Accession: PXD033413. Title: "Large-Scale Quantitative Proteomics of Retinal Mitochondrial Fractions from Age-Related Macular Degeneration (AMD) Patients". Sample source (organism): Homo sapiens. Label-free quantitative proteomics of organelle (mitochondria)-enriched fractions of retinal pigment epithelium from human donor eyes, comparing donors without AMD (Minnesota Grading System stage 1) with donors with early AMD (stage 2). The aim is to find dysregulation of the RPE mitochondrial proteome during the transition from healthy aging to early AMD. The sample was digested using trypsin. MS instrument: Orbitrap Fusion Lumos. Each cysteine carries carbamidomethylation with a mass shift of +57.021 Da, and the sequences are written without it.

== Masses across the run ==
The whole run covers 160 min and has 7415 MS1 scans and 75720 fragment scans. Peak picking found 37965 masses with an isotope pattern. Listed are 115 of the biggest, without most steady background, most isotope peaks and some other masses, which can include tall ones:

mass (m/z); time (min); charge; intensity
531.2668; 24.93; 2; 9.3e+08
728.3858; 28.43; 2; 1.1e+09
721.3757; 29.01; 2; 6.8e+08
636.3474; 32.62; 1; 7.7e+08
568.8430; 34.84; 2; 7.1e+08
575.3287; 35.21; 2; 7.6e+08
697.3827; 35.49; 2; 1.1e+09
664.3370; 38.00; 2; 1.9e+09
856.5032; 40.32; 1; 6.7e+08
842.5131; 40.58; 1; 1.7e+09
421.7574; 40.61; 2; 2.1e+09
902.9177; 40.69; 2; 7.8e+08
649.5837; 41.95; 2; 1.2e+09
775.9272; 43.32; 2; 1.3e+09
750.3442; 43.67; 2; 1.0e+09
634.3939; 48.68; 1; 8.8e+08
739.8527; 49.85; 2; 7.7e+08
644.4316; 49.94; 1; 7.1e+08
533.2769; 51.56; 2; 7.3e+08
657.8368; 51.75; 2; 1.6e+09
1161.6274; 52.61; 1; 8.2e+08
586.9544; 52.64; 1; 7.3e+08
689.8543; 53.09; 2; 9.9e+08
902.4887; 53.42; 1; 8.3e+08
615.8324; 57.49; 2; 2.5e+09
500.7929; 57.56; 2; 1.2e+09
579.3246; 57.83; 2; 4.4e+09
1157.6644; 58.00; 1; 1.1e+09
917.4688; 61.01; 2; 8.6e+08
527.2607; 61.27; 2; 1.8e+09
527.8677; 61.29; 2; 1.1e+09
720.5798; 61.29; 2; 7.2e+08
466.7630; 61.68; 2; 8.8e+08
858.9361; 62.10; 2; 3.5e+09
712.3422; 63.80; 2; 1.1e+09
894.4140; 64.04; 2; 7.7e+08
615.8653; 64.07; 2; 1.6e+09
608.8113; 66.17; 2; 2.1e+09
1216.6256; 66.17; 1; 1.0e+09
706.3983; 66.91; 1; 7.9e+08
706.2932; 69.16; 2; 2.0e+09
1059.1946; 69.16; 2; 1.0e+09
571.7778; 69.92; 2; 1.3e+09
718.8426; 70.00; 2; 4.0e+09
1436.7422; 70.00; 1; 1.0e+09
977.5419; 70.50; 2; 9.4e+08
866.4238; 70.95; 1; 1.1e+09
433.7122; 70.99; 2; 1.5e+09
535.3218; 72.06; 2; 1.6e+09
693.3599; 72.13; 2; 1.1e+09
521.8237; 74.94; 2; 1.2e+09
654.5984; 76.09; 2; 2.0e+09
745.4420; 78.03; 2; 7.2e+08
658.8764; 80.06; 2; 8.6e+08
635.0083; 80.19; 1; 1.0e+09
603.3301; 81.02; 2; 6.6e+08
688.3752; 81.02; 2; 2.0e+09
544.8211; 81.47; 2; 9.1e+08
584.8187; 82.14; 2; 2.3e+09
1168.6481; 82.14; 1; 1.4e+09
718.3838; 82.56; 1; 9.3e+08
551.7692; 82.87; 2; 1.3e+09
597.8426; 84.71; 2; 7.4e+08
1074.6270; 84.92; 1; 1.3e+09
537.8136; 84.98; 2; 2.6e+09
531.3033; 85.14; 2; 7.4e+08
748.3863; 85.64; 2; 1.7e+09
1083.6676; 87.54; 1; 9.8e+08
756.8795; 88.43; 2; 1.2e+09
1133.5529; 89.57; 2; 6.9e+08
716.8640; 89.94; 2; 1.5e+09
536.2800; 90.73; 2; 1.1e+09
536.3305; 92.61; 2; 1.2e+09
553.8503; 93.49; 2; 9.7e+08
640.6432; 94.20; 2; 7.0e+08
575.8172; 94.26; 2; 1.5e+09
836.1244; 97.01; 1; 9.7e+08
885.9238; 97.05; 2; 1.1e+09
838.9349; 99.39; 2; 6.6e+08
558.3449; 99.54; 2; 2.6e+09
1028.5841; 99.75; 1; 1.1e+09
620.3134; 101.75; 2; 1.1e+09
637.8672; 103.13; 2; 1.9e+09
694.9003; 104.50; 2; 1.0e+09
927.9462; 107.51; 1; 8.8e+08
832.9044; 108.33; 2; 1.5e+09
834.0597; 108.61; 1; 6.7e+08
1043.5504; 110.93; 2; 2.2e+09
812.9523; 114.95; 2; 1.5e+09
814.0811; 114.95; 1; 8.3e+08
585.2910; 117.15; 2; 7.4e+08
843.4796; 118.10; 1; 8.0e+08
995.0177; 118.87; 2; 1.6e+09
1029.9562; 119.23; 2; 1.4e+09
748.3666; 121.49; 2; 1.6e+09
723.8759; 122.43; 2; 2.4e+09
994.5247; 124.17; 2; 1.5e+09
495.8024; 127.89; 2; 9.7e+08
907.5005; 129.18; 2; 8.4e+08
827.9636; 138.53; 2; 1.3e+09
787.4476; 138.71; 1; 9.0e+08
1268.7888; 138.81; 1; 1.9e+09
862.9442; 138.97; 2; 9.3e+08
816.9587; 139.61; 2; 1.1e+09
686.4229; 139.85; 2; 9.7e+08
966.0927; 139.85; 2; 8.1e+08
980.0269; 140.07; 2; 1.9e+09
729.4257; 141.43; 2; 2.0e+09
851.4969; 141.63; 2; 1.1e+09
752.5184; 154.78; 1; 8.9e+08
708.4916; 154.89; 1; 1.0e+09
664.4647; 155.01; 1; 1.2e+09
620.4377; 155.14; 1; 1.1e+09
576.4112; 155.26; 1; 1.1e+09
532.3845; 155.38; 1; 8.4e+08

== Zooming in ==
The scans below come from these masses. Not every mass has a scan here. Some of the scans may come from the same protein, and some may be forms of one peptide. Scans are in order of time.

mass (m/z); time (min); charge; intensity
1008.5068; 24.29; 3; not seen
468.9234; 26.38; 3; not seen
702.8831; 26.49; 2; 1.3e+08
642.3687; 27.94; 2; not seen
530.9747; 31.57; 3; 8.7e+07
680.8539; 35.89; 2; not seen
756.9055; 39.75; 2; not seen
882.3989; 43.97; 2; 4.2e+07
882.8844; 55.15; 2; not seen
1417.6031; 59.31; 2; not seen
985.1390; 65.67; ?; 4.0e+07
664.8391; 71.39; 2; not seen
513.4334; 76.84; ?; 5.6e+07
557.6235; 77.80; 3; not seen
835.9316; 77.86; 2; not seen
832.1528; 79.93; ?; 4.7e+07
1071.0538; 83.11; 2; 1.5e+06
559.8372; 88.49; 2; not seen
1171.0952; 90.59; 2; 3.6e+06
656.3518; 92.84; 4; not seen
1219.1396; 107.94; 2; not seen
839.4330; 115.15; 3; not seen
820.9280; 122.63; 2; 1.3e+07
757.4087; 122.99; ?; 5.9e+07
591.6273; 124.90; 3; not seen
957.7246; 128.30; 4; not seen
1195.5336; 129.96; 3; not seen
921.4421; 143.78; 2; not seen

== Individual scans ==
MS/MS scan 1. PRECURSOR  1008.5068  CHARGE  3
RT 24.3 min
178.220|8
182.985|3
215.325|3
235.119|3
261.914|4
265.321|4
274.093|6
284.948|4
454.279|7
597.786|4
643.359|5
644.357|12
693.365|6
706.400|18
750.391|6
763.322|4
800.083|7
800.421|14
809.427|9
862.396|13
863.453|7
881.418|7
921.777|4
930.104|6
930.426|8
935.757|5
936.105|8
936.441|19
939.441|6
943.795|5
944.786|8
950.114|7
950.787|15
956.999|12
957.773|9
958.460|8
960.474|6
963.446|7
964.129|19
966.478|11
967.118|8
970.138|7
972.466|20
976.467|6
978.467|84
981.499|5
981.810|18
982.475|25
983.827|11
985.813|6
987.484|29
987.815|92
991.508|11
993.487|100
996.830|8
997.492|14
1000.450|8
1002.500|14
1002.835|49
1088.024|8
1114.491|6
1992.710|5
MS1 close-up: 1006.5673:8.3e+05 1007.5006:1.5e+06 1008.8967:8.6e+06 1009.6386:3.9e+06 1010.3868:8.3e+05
Proposed peptide: unknown

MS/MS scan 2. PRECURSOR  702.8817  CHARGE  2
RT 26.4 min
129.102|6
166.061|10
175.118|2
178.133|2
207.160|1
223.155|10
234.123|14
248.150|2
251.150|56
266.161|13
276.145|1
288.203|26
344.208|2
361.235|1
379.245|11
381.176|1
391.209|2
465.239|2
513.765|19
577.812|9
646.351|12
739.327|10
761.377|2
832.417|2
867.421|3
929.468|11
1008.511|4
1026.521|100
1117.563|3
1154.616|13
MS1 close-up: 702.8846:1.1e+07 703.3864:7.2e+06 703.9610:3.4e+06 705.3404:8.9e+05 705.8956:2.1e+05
Proposed peptide: LHKPPADSGVDLR
Posterior probability: 99%
From: Monocarboxylate transporter 4 (SLC16A3, O15427)
Fragment annotation:
ion	m/z
y1	175.118
a2	223.155
b2	251.150
internal HK	266.161
y2	288.203
b3-H2O	361.235
b3	379.245
internal PPAD	381.176
y9++	465.239
y10++	513.765
y11++	577.812
y6	646.351
y7	761.377
y8	832.417
y9	929.468
y10-H2O	1008.511
y10	1026.521
b11	1117.563
y11	1154.616

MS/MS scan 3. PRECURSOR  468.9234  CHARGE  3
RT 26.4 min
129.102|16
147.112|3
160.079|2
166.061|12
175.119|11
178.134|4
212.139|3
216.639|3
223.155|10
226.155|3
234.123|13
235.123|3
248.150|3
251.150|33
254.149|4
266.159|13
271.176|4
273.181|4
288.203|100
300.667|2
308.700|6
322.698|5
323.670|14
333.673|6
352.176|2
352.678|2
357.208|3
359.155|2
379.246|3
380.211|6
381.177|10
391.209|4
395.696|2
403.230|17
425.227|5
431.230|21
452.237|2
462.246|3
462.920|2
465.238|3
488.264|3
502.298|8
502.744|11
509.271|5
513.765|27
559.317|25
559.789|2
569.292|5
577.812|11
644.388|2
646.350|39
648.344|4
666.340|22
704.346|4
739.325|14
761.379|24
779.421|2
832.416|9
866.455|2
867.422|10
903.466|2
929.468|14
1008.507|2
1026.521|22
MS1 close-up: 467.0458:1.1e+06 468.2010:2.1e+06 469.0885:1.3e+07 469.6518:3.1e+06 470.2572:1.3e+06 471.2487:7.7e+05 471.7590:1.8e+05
Same neutral mass as scan 2, in a different charge state and at about the same time. The peaks in common include that scan's y6, y7, y8, y9, y9++, y10, y10++ and y11++.
Proposed peptide: LHKPPADSGVDLR
Posterior probability: 99%
From: Monocarboxylate transporter 4 (SLC16A3, O15427)
Fragment annotation:
ion	m/z
y1	175.119
a2	223.155
internal KP	226.155
b2	251.150
internal HK	266.159
y2-NH3	271.176
y2	288.203
b6++	322.698
internal DSGV	359.155
b3	379.246
b7++	380.211
internal PPAD	381.177
y3	403.230
y12+++	431.230
b9++	452.237
precursor-H2O+++	462.920
y9++	465.238
y4	502.298
y10++	513.765
y5	559.317
y11++	577.812
b6	644.388
y6	646.350
y7	761.379
y8	832.416
b9	903.466
y9	929.468
y10-H2O	1008.507
y10	1026.521

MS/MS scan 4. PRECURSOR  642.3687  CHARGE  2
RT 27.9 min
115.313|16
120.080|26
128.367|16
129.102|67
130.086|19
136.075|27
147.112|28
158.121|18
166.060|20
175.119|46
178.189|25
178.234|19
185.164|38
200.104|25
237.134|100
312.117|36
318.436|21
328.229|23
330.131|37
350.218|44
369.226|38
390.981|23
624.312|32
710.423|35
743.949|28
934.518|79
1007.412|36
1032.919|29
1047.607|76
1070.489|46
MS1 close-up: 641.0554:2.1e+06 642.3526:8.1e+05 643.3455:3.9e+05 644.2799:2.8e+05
Proposed peptide: VHISHLLAHTR
Posterior probability: 90%
From: Ephrin type-B receptor 3 (EPHB3, P54753)
Fragment annotation:
ion	m/z
y1	175.119
b2	237.134
b3	350.218
y6	710.423
y8	934.518
y9	1047.607

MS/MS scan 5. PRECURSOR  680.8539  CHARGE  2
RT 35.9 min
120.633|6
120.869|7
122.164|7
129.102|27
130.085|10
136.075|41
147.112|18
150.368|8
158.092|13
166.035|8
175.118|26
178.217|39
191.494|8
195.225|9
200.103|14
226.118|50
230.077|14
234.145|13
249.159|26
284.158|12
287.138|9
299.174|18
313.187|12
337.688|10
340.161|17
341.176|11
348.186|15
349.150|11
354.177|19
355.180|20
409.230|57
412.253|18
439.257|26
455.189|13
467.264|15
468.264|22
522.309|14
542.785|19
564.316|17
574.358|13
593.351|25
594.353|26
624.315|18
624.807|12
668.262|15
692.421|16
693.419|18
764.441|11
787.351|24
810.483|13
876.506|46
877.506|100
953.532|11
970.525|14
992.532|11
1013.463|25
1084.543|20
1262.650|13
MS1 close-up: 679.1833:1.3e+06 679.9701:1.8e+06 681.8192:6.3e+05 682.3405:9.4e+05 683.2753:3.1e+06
Proposed peptide: IYNCHVLLNSK
Posterior probability: 99%
From: Deaminated glutathione amidase (NIT1, Q86X76)
Fragment annotation:
ion	m/z
y1-H2O	129.102
y1-NH3	130.085
Imm-Y	136.075
y1	147.112
y2	234.145
a2	249.159
y3	348.186
y9++	542.785
y5	574.358
y10++	624.315
b6	787.351
y7	810.483
y8	970.525
y9	1084.543

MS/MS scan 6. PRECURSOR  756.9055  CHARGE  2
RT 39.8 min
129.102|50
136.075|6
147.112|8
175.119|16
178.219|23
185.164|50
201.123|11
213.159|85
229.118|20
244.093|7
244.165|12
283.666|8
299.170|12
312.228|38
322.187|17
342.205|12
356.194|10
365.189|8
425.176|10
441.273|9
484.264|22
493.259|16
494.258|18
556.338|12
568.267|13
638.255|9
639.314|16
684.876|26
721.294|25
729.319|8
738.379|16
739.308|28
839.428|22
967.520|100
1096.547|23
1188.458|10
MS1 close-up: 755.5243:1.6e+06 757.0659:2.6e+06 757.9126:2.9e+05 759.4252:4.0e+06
Proposed peptide: none found

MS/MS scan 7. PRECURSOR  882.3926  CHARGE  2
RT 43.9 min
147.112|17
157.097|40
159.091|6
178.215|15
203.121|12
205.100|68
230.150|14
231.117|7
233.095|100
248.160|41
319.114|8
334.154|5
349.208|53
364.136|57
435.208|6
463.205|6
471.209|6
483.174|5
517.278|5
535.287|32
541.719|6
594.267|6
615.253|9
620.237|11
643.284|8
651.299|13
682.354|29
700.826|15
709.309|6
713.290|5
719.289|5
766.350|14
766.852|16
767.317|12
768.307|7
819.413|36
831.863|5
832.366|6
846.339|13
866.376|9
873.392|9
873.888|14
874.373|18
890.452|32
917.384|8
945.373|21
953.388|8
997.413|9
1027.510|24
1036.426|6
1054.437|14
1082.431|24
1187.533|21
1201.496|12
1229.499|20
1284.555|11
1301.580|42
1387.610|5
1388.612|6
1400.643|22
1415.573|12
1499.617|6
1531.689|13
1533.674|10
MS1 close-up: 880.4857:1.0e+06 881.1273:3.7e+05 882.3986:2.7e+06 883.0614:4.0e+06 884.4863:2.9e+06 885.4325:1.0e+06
Proposed peptide: TMMVNCHAHFWTTK
Posterior probability: 99%
From: Retinol dehydrogenase 10 (RDH10, Q8IZV5)
Fragment annotation:
ion	m/z
y1	147.112
Imm-W	159.091
internal MV-CO	203.121
a2	205.100
y2-H2O	230.150
internal MV	231.117
b2	233.095
y2	248.160
internal FW	334.154
y3	349.208
b3	364.136
a4	435.208
b4	463.205
internal HFW	471.209
internal NCHA	483.174
y4-H2O	517.278
y4	535.287
b9++	541.719
y9++	594.267
b10++	615.253
y10++	651.299
y5	682.354
y11++	700.826
y12++	766.350
y12++ 13C	766.852
y6	819.413
y13++	831.863
y13++ 13C	832.366
precursor-H2O++	873.392
precursor-NH3++	873.888
y7	890.452
a8	917.384
b8	945.373
y8	1027.510
a9	1054.437
b9	1082.431
y9	1187.533
a10	1201.496
b10	1229.499
y10-NH3	1284.555
y10	1301.580
y11	1400.643
b11	1415.573
y12	1531.689

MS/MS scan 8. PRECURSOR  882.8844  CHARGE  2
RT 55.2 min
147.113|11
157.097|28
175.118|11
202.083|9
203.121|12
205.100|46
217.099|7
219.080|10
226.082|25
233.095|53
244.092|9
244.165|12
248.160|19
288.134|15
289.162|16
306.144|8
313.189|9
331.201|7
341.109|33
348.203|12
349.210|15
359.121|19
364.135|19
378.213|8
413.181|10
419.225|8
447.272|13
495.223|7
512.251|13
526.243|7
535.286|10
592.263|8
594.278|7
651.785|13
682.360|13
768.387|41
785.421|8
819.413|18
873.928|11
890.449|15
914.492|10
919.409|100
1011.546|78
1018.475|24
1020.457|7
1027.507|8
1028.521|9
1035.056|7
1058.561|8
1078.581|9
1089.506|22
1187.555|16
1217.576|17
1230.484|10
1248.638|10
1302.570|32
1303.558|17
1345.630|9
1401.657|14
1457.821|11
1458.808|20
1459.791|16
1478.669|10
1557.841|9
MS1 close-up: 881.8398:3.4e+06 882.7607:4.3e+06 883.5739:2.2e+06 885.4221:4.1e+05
Compared with scan 7, the neutral mass is about 0.98 Da heavier. Shared peaks include that scan's y3, y4, y5, y6, y7, y8, y9 and y9++. Moved by the same mass, divided by the ion's charge: that scan's b10 to 1230.484, y10 to 1302.570, y10++ to 651.785.
Proposed peptide: TMMVN[+0.9840]CHAHFWTTK
Posterior probability: 99%
From: Retinol dehydrogenase 10 (RDH10, Q8IZV5)
Fragment annotation:
ion	m/z
y1	147.113
a2	205.100
b2	233.095
y2	248.160
y3-H2O	331.201
y3	349.210
b3	364.135
y4	535.286
y9++	594.278
y10++	651.785
y5	682.360
y6	819.413
y7	890.449
y8	1027.507
y9	1187.555
b10	1230.484
y10	1302.570

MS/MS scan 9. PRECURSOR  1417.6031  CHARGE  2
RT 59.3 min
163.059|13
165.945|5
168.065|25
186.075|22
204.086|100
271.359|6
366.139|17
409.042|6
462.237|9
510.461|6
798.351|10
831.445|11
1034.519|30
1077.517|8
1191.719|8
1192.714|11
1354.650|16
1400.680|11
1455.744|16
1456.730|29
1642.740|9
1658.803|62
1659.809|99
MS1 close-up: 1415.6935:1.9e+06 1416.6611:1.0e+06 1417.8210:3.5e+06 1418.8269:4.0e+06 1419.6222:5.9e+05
Proposed peptide: ALNYYPQN[+1378.4757]ITMK
Posterior probability: 90%
From: Hereditary hemochromatosis protein (HFE, Q30201)
Fragment annotation:
ion	m/z
HexNAc-2H2O oxonium	168.065
HexNAc-H2O oxonium	186.075
HexNAc oxonium	204.086
HexHexNAc oxonium	366.139
b4	462.237
y7	831.445
b9	1077.517
Y0	1455.744
Y1	1658.803
Y1 13C	1659.809

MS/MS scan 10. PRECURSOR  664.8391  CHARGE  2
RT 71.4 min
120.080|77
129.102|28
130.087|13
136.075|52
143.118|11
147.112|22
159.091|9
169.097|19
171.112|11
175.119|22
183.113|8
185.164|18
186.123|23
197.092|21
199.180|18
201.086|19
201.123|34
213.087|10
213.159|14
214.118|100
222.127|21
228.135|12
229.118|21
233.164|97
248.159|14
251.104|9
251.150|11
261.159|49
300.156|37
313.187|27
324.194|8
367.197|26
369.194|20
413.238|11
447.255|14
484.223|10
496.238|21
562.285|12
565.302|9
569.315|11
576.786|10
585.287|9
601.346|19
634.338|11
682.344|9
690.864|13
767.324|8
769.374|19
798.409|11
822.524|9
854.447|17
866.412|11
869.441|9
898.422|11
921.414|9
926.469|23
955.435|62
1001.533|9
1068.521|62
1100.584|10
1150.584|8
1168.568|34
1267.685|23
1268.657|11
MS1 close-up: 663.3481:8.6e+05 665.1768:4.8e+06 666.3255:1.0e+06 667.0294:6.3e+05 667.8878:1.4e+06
Proposed peptide: FLLGESSVEYGK
Posterior probability: 99%
From: Fatty acid desaturase 3 (FADS3, Q9Y5Q0)
Fragment annotation:
ion	m/z
Imm-F	120.080
y1-H2O	129.102
y1-NH3	130.087
Imm-Y	136.075
y1	147.112
y2-H2O	186.123
a2	233.164
b2	261.159
internal LGE	300.156
y3	367.197
internal LLGE	413.238
y4	496.238
y6	682.344
y7	769.374
y8	898.422
y9	955.435
y10	1068.521

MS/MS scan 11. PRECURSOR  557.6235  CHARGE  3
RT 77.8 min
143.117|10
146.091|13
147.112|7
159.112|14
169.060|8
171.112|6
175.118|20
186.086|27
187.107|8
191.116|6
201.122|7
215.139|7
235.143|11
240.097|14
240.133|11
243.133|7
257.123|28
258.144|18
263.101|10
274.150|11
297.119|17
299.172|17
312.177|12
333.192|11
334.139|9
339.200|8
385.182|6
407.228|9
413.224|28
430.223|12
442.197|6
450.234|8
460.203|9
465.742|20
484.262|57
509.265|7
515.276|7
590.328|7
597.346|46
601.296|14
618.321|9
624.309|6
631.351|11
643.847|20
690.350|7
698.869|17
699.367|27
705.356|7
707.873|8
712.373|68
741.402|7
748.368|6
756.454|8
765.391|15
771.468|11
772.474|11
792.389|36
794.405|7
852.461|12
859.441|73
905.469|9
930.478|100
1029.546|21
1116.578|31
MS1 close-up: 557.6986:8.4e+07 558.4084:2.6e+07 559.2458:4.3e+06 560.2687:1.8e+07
Proposed peptide: AGQQGLSVAFDLATHR
Posterior probability: 99%
From: Methylmalonyl-CoA mutase, mitochondrial (MMUT, P22033)
Fragment annotation:
ion	m/z
internal GL-CO	143.117
internal SV-CO	159.112
internal GL	171.112
y1	175.118
internal GQ	186.086
internal SV	187.107
internal LS	201.122
b3-NH3	240.097
internal GLS-H2O	240.133
b3	257.123
internal GLS	258.144
internal FD	263.101
internal QGL	299.172
y2	312.177
internal AFD	334.139
b4	385.182
y3	413.224
y7++	430.223
y8++	465.742
y4	484.262
y9++	515.276
y5	597.346
b7-H2O	624.309
y12++	643.847
y13-H2O++	698.869
y13-NH3++	699.367
y13++	707.873
y6	712.373
y7	859.441
y8	930.478
y9	1029.546
y10	1116.578

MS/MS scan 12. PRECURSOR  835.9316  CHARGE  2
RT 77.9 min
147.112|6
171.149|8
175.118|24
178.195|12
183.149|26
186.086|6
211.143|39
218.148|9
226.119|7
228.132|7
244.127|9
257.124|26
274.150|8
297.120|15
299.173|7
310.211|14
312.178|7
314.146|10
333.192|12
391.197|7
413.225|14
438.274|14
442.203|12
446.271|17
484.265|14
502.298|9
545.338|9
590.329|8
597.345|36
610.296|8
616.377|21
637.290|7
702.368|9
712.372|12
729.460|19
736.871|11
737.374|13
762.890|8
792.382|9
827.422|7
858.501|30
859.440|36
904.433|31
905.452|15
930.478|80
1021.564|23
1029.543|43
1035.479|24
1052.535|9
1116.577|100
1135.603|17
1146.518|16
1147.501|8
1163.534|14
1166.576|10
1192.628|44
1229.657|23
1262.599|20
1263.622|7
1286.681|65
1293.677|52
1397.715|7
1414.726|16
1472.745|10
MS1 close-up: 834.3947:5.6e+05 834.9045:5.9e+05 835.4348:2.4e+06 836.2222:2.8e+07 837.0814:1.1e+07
The same neutral mass as scan 11, at another charge and at about the same time. Shared peaks include that scan's y3, y4, y5, y6, y7, y8, y9 and y10.
Proposed peptide: AGQQGLSVAFDLATHR
Posterior probability: 99%
From: Methylmalonyl-CoA mutase, mitochondrial (MMUT, P22033)
Fragment annotation:
ion	m/z
y1	175.118
internal GQ	186.086
b3	257.124
internal QGL	299.173
y2	312.178
internal GQQ	314.146
y3	413.225
b5	442.203
y4	484.265
y5	597.345
y6	712.372
precursor-NH3++	827.422
y7	859.440
y8	930.478
y9	1029.543
y10	1116.577
y11	1229.657
y12	1286.681
y13-NH3	1397.715
Further peaks fit a co-eluting peptide: YSQTGNYELAVALSR [z=2] - y4 446.271, y5 545.338, y6 616.377, y7 729.460, y8 858.501, y9 1021.564, y10 1135.603, y11 1192.628, y12 1293.677

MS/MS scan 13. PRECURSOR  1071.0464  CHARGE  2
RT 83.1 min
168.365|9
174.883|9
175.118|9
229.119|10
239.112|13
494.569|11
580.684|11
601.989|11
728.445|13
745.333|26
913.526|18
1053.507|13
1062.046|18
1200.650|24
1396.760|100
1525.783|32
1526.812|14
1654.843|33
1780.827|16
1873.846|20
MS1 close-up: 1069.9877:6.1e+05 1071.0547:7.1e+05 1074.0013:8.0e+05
Proposed peptide: EAGTKEEPVTADVINPMALR
Posterior probability: 90%
From: U4/U6.U5 tri-snRNP-associated protein 1 (SART1, O43290)
Fragment annotation:
ion	m/z
y1	175.118
b7	745.333
y8	913.526
precursor-H2O++	1062.046
y11	1200.650
y13	1396.760
y14	1525.783
y15	1654.843

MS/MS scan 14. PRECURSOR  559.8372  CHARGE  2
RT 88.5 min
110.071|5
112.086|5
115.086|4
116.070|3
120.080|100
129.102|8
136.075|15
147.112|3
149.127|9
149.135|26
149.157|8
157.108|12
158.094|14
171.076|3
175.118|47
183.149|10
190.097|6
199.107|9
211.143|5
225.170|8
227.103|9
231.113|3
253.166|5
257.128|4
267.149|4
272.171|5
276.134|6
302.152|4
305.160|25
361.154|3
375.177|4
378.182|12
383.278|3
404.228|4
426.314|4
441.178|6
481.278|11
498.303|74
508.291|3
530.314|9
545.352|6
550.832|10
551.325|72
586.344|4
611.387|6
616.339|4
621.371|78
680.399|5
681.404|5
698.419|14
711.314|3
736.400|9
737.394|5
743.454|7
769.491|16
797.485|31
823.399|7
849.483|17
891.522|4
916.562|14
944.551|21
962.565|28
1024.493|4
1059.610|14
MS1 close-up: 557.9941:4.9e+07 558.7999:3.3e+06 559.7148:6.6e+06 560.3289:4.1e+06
Proposed peptide: RLLDLSVFR
Posterior probability: 99%
From: Monocarboxylate transporter 4 (SLC16A3, O15427)
Fragment annotation:
ion	m/z
Imm-R-NH3	112.086
Imm-F	120.080
y1-H2O	157.108
y1-NH3	158.094
y1	175.118
b2-NH3	253.166
y2-NH3	305.160
b3	383.278
y3-NH3	404.228
b4-NH3	481.278
b4	498.303
y4	508.291
precursor-H2O++	550.832
precursor-NH3++	551.325
b5	611.387
y5	621.371
b6	698.419
y6	736.400
a7	769.491
b7	797.485
y7	849.483
a8	916.562
b8	944.551
y8	962.565

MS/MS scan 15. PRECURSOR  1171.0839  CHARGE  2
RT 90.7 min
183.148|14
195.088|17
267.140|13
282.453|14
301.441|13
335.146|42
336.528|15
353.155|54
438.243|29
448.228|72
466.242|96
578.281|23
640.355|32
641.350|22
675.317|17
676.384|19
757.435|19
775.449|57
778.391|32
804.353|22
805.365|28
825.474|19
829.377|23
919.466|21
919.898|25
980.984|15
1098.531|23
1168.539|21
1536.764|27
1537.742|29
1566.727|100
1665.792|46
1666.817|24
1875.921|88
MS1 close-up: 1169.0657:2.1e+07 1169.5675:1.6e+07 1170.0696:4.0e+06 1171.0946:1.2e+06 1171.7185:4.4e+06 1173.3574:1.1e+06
Proposed peptide: HGGTIPIVPTAEFQDSISGASEK
Posterior probability: 90%
From: Glutamate dehydrogenase 2, mitochondrial (GLUD2, P49448)
Fragment annotation:
ion	m/z
b2	195.088
b4-H2O	335.146
b4	353.155
a5	438.243
b5-H2O	448.228
b5	466.242
y6	578.281
b7	676.384
b8-H2O	757.435
b8	775.449
y8	778.391
b20-H2O++	980.984
y11	1168.539
y15	1566.727
y16	1665.792
y18	1875.921

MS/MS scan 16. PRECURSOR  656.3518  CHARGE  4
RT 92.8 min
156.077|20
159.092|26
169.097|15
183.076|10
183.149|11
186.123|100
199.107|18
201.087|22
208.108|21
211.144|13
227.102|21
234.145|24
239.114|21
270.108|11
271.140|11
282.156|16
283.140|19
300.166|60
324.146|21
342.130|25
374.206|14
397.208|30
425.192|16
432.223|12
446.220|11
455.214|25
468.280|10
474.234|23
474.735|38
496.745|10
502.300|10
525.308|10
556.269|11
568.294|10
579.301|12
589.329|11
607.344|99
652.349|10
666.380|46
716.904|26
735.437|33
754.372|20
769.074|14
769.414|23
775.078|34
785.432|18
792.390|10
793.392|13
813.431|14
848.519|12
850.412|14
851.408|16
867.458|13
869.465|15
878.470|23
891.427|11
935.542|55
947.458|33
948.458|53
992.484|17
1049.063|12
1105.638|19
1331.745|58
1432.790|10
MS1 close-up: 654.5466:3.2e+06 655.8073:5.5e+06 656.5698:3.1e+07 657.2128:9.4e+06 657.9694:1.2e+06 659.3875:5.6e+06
Proposed peptide: GKNPEDLIWHTPEGISIKPLYSK
Posterior probability: 99%
From: Methylmalonyl-CoA mutase, mitochondrial (MMUT, P22033)
Fragment annotation:
ion	m/z
Imm-W	159.092
b2-NH3	169.097
internal PL-CO	183.149
b2	186.123
y3++	199.107
internal PL	211.144
internal PE	227.102
y2	234.145
internal HT	239.114
b3-H2O	282.156
b3-NH3	283.140
b3	300.166
internal WH	324.146
internal PED	342.130
internal PLY	374.206
y3	397.208
internal WHT	425.192
internal PEDL	455.214
y8++	468.280
internal KPLY	502.300
internal PEDLI	568.294
y5-H2O	589.329
y5	607.344
y12++	666.380
y13++	716.904
y6	735.437
b7	754.372
y20+++	775.078
y14++	785.432
y7	848.519
b8	867.458
y15-H2O++	869.465
y15++	878.470
y8	935.542
y18++	1049.063
y12	1331.745
y13	1432.790

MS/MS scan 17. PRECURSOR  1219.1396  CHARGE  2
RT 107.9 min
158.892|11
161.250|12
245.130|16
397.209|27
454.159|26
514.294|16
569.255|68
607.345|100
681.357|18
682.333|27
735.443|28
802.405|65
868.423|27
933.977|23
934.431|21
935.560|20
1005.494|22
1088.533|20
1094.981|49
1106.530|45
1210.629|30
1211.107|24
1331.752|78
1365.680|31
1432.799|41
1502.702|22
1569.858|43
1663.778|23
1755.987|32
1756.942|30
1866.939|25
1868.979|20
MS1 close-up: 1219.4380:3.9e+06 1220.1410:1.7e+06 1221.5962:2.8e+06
Against scan 16, the neutral mass is about 185.11 Da lighter. The peaks in common include that scan's y3, y5, y6, y8, y12 and y13. Shifted by that mass: scan 16's b7 to 569.255 (b5 here), b8 to 682.333 (b6 here).
Proposed peptide: NPEDLIWHTPEGISIKPLYSK
Posterior probability: 90%
From: Methylmalonyl-CoA mutase, mitochondrial (MMUT, P22033)
Fragment annotation:
ion	m/z
y3	397.209
b5	569.255
y5	607.345
b6	682.333
y6	735.443
b7	868.423
y8	935.560
b8	1005.494
b9-H2O	1088.533
b9	1106.530
precursor-NH3++	1210.629
y12	1331.752
y13	1432.799
b13	1502.702
y14	1569.858

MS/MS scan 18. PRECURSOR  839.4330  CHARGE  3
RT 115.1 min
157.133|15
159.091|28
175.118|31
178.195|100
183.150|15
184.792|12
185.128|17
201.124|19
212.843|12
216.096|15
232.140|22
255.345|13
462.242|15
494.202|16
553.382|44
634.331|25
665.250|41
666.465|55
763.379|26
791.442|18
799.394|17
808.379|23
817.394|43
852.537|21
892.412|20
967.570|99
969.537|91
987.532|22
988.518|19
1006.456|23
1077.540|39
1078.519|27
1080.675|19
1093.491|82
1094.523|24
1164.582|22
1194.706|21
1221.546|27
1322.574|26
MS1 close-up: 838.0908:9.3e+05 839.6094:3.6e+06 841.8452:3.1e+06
Proposed peptide: RALLVLWDINTQSNEETAGMVR
Posterior probability: 99%
From: Retinol dehydrogenase 10 (RDH10, Q8IZV5)
Fragment annotation:
ion	m/z
internal AL-CO	157.133
Imm-W	159.091
y1	175.118
internal AL	185.128
internal NT	216.096
y4	462.242
b5	553.382
y6	634.331
b6	666.465
y7	763.379
b7	852.537
y8	892.412
b8	967.570
y9	1006.456
b9	1080.675
y10	1093.491
b10	1194.706
y11	1221.546
y12	1322.574

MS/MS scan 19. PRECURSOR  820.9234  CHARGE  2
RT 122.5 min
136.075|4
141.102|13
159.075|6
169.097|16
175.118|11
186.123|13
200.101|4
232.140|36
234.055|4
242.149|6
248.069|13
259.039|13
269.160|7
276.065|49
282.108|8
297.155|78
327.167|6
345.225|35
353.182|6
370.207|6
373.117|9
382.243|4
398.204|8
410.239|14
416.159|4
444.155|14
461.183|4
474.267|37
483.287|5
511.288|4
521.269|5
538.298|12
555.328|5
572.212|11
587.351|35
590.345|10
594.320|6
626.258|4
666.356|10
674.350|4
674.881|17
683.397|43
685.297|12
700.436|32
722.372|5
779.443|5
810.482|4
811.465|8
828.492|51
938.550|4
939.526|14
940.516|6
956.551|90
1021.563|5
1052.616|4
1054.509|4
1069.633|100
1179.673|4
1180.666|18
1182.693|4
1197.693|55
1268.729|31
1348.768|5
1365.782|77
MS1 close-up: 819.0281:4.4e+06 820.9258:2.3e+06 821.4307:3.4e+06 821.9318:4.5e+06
Proposed peptide: DCPAQLQQLLELGR
Posterior probability: 99%
From: Hereditary hemochromatosis protein (HFE, Q30201)
Fragment annotation:
ion	m/z
internal PA-CO	141.102
internal PA	169.097
y1	175.118
internal AQ	200.101
y2	232.140
internal QL	242.149
a2	248.069
b2	276.065
internal PAQ	297.155
y3	345.225
internal QLQ	370.207
b3	373.117
internal PAQL	410.239
a4	416.159
b4	444.155
y4	474.267
internal PAQLQ	538.298
b5	572.212
y5	587.351
y10-H2O++	590.345
internal PAQLQQ	666.356
y12-NH3++	674.881
y12++	683.397
b6	685.297
y6	700.436
y7-H2O	810.482
y7-NH3	811.465
y7	828.492
y8-H2O	938.550
y8-NH3	939.526
y8	956.551
y9-NH3	1052.616
y9	1069.633
y10-H2O	1179.673
y10-NH3	1180.666
y10	1197.693
y11	1268.729
y12-NH3	1348.768
y12	1365.782

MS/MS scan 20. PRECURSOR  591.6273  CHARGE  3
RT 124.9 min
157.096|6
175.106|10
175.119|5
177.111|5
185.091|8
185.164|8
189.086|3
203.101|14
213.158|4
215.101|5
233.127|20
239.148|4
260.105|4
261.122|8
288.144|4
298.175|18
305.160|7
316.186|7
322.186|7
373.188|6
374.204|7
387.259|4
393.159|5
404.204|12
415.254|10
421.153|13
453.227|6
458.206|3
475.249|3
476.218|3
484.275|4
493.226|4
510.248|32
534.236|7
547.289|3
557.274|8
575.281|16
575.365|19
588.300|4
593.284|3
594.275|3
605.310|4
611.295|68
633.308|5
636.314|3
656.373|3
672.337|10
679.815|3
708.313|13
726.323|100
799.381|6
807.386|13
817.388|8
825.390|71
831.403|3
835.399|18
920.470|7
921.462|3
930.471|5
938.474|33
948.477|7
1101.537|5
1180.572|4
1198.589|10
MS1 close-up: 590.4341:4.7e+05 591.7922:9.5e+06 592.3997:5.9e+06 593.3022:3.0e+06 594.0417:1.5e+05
Proposed peptide: TTLVCPYLVDTGMFR
Posterior probability: 99%
From: Retinol dehydrogenase 10 (RDH10, Q8IZV5)
Fragment annotation:
ion	m/z
a2	175.106
y1	175.119
b2-H2O	185.091
internal LV-CO	185.164
b2	203.101
internal LV	213.158
internal VD	215.101
internal PY-CO	233.127
internal VC	260.105
internal PY	261.122
b3-H2O	298.175
y2-NH3	305.160
b3	316.186
y2	322.186
internal LVC	373.188
internal PYL	374.204
a4	387.259
b4	415.254
internal CPY	421.153
y3	453.227
y4-NH3	493.226
y4	510.248
internal CPYL	534.236
a5	547.289
b5-H2O	557.274
b5	575.281
internal PYLVD	588.300
y5-H2O	593.284
y5-NH3	594.275
y5	611.295
b6	672.337
y11++	679.815
y6-H2O	708.313
y6	726.323
y7-H2O	807.386
b7-H2O	817.388
y7	825.390
b7	835.399
y8-H2O	920.470
b8-H2O	930.471
y8	938.474
b8	948.477
y9	1101.537
y10-H2O	1180.572
y10	1198.589

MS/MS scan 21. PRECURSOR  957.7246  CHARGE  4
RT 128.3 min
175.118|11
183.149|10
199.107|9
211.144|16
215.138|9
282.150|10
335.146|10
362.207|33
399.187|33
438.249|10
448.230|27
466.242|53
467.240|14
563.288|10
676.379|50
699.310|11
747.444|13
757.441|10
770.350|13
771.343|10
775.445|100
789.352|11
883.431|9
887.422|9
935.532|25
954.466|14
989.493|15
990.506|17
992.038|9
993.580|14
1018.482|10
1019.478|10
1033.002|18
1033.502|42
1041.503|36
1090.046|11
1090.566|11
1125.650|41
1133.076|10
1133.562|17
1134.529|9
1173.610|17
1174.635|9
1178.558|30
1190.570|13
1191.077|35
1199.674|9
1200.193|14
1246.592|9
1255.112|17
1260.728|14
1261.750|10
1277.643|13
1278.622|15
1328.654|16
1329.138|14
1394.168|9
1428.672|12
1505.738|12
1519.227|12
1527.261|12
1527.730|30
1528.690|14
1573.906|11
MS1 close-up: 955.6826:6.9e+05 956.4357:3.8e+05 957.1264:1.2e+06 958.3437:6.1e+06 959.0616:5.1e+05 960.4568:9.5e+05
Against scan 15, this peptide measures about 1486.72 Da heavier. Shared peaks include scan 15's b5, b7 and b8.
Proposed peptide: HGGTIPIVPTAEFQDSISGASEKDIVHSALAYTMER
Posterior probability: 99%
From: Glutamate dehydrogenase 2, mitochondrial (GLUD2, P49448)
Fragment annotation:
ion	m/z
y1	175.118
internal IP-CO	183.149
internal PT	199.107
internal IP	211.144
internal TI	215.138
b6++	282.150
b4-H2O	335.146
internal PTAE	399.187
b5-H2O	448.230
b5	466.242
b6	563.288
b7	676.379
y5	699.310
a8	747.444
b8-H2O	757.441
y6	770.350
b8	775.445
y7	883.431
y8	954.466
y18++	989.493
y28+++	1018.482
y19++	1033.002
b21++	1033.502
y9	1041.503
y21++	1133.076
b12	1173.610
y10	1178.558
y22++	1190.570
y22++ 13C	1191.077
y11	1277.643
y13	1505.738

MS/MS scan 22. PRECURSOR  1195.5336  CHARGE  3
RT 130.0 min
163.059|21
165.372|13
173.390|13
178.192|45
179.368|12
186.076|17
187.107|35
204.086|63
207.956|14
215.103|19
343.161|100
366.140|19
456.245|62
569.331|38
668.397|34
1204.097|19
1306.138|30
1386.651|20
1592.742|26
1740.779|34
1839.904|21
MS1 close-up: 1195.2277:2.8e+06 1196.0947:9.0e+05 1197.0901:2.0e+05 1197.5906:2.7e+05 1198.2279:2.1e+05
Proposed peptide: not identified

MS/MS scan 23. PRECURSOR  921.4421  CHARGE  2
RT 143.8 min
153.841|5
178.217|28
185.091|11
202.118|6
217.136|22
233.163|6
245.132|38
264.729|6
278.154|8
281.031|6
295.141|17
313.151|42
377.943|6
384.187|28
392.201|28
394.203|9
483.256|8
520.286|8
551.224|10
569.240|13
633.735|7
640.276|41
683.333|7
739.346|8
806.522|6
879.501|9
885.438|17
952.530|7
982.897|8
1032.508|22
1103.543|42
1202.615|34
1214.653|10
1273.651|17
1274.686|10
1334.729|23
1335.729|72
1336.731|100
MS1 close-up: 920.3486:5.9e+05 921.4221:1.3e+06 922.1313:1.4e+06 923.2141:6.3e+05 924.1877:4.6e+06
Proposed peptide: CIPSQ[-17.0265]AVAFTTYELMK
Posterior probability: 70%
Other possibilities: anything else - 30%
From: Solute carrier family 25 member 16 (SLC25A16, P16260), if the peptide is right
Fragment annotation:
ion	m/z
y2	278.154
y4	520.286
b5-H2O	551.224
b5	569.240
b6	640.276
b7	739.346
y7	885.438
y8	1032.508
y9	1103.543
y10	1202.615
y11	1273.651

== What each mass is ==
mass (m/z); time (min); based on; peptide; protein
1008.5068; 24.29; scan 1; unknown; -
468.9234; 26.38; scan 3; LHKPPADSGVDLR; SLC16A3
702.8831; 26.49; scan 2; LHKPPADSGVDLR; SLC16A3
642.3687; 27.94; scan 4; VHISHLLAHTR; EPHB3
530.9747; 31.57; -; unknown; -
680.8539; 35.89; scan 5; IYNCHVLLNSK; NIT1
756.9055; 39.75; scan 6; unknown; -
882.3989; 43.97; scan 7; TMMVNCHAHFWTTK; RDH10
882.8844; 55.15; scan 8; TMMVN[+0.9840]CHAHFWTTK; RDH10
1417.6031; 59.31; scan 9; ALNYYPQN[+1378.4757]ITMK; HFE
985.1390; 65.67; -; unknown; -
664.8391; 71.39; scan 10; FLLGESSVEYGK; FADS3
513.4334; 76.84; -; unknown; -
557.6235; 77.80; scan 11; AGQQGLSVAFDLATHR; MMUT
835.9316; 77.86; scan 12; AGQQGLSVAFDLATHR; MMUT
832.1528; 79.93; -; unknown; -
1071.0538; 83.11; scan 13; EAGTKEEPVTADVINPMALR; SART1
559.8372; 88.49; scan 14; RLLDLSVFR; SLC16A3
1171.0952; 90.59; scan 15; HGGTIPIVPTAEFQDSISGASEK; GLUD2
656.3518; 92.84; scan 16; GKNPEDLIWHTPEGISIKPLYSK; MMUT
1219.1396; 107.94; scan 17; NPEDLIWHTPEGISIKPLYSK; MMUT
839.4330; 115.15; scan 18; RALLVLWDINTQSNEETAGMVR; RDH10
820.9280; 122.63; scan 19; DCPAQLQQLLELGR; HFE
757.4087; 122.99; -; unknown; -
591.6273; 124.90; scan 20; TTLVCPYLVDTGMFR; RDH10
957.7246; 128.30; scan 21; HGGTIPIVPTAEFQDSISGASEKDIVHSALAYTMER; GLUD2
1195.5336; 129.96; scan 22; unknown; -
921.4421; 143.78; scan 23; CIPSQ[-17.0265]AVAFTTYELMK (uncertain); SLC25A16, if the peptide is right

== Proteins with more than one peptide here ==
- Scans 2, 3 and 14: 2 peptides of Monocarboxylate transporter 4 (SLC16A3, O15427). These scans cover residues 216-224 and 429-441 of its 465 residues.
- Scans 7, 8, 18 and 20: 3 peptides of Retinol dehydrogenase 10 (RDH10, Q8IZV5). These scans cover residues 60-81, 165-178 and 238-252 of its 341 residues.
- Scans 9 and 19: 2 peptides of Hereditary hemochromatosis protein (HFE, Q30201). These scans cover residues 186-199 and 227-238 of its 348 residues.
- Scans 11, 12, 16 and 17: 3 peptides of Methylmalonyl-CoA mutase, mitochondrial (MMUT, P22033). These scans cover residues 53-75 and 129-144 of its 750 residues.
- Scans 15 and 21: 2 peptides of Glutamate dehydrogenase 2, mitochondrial (GLUD2, P49448). These scans cover residues 481-516 of its 558 residues.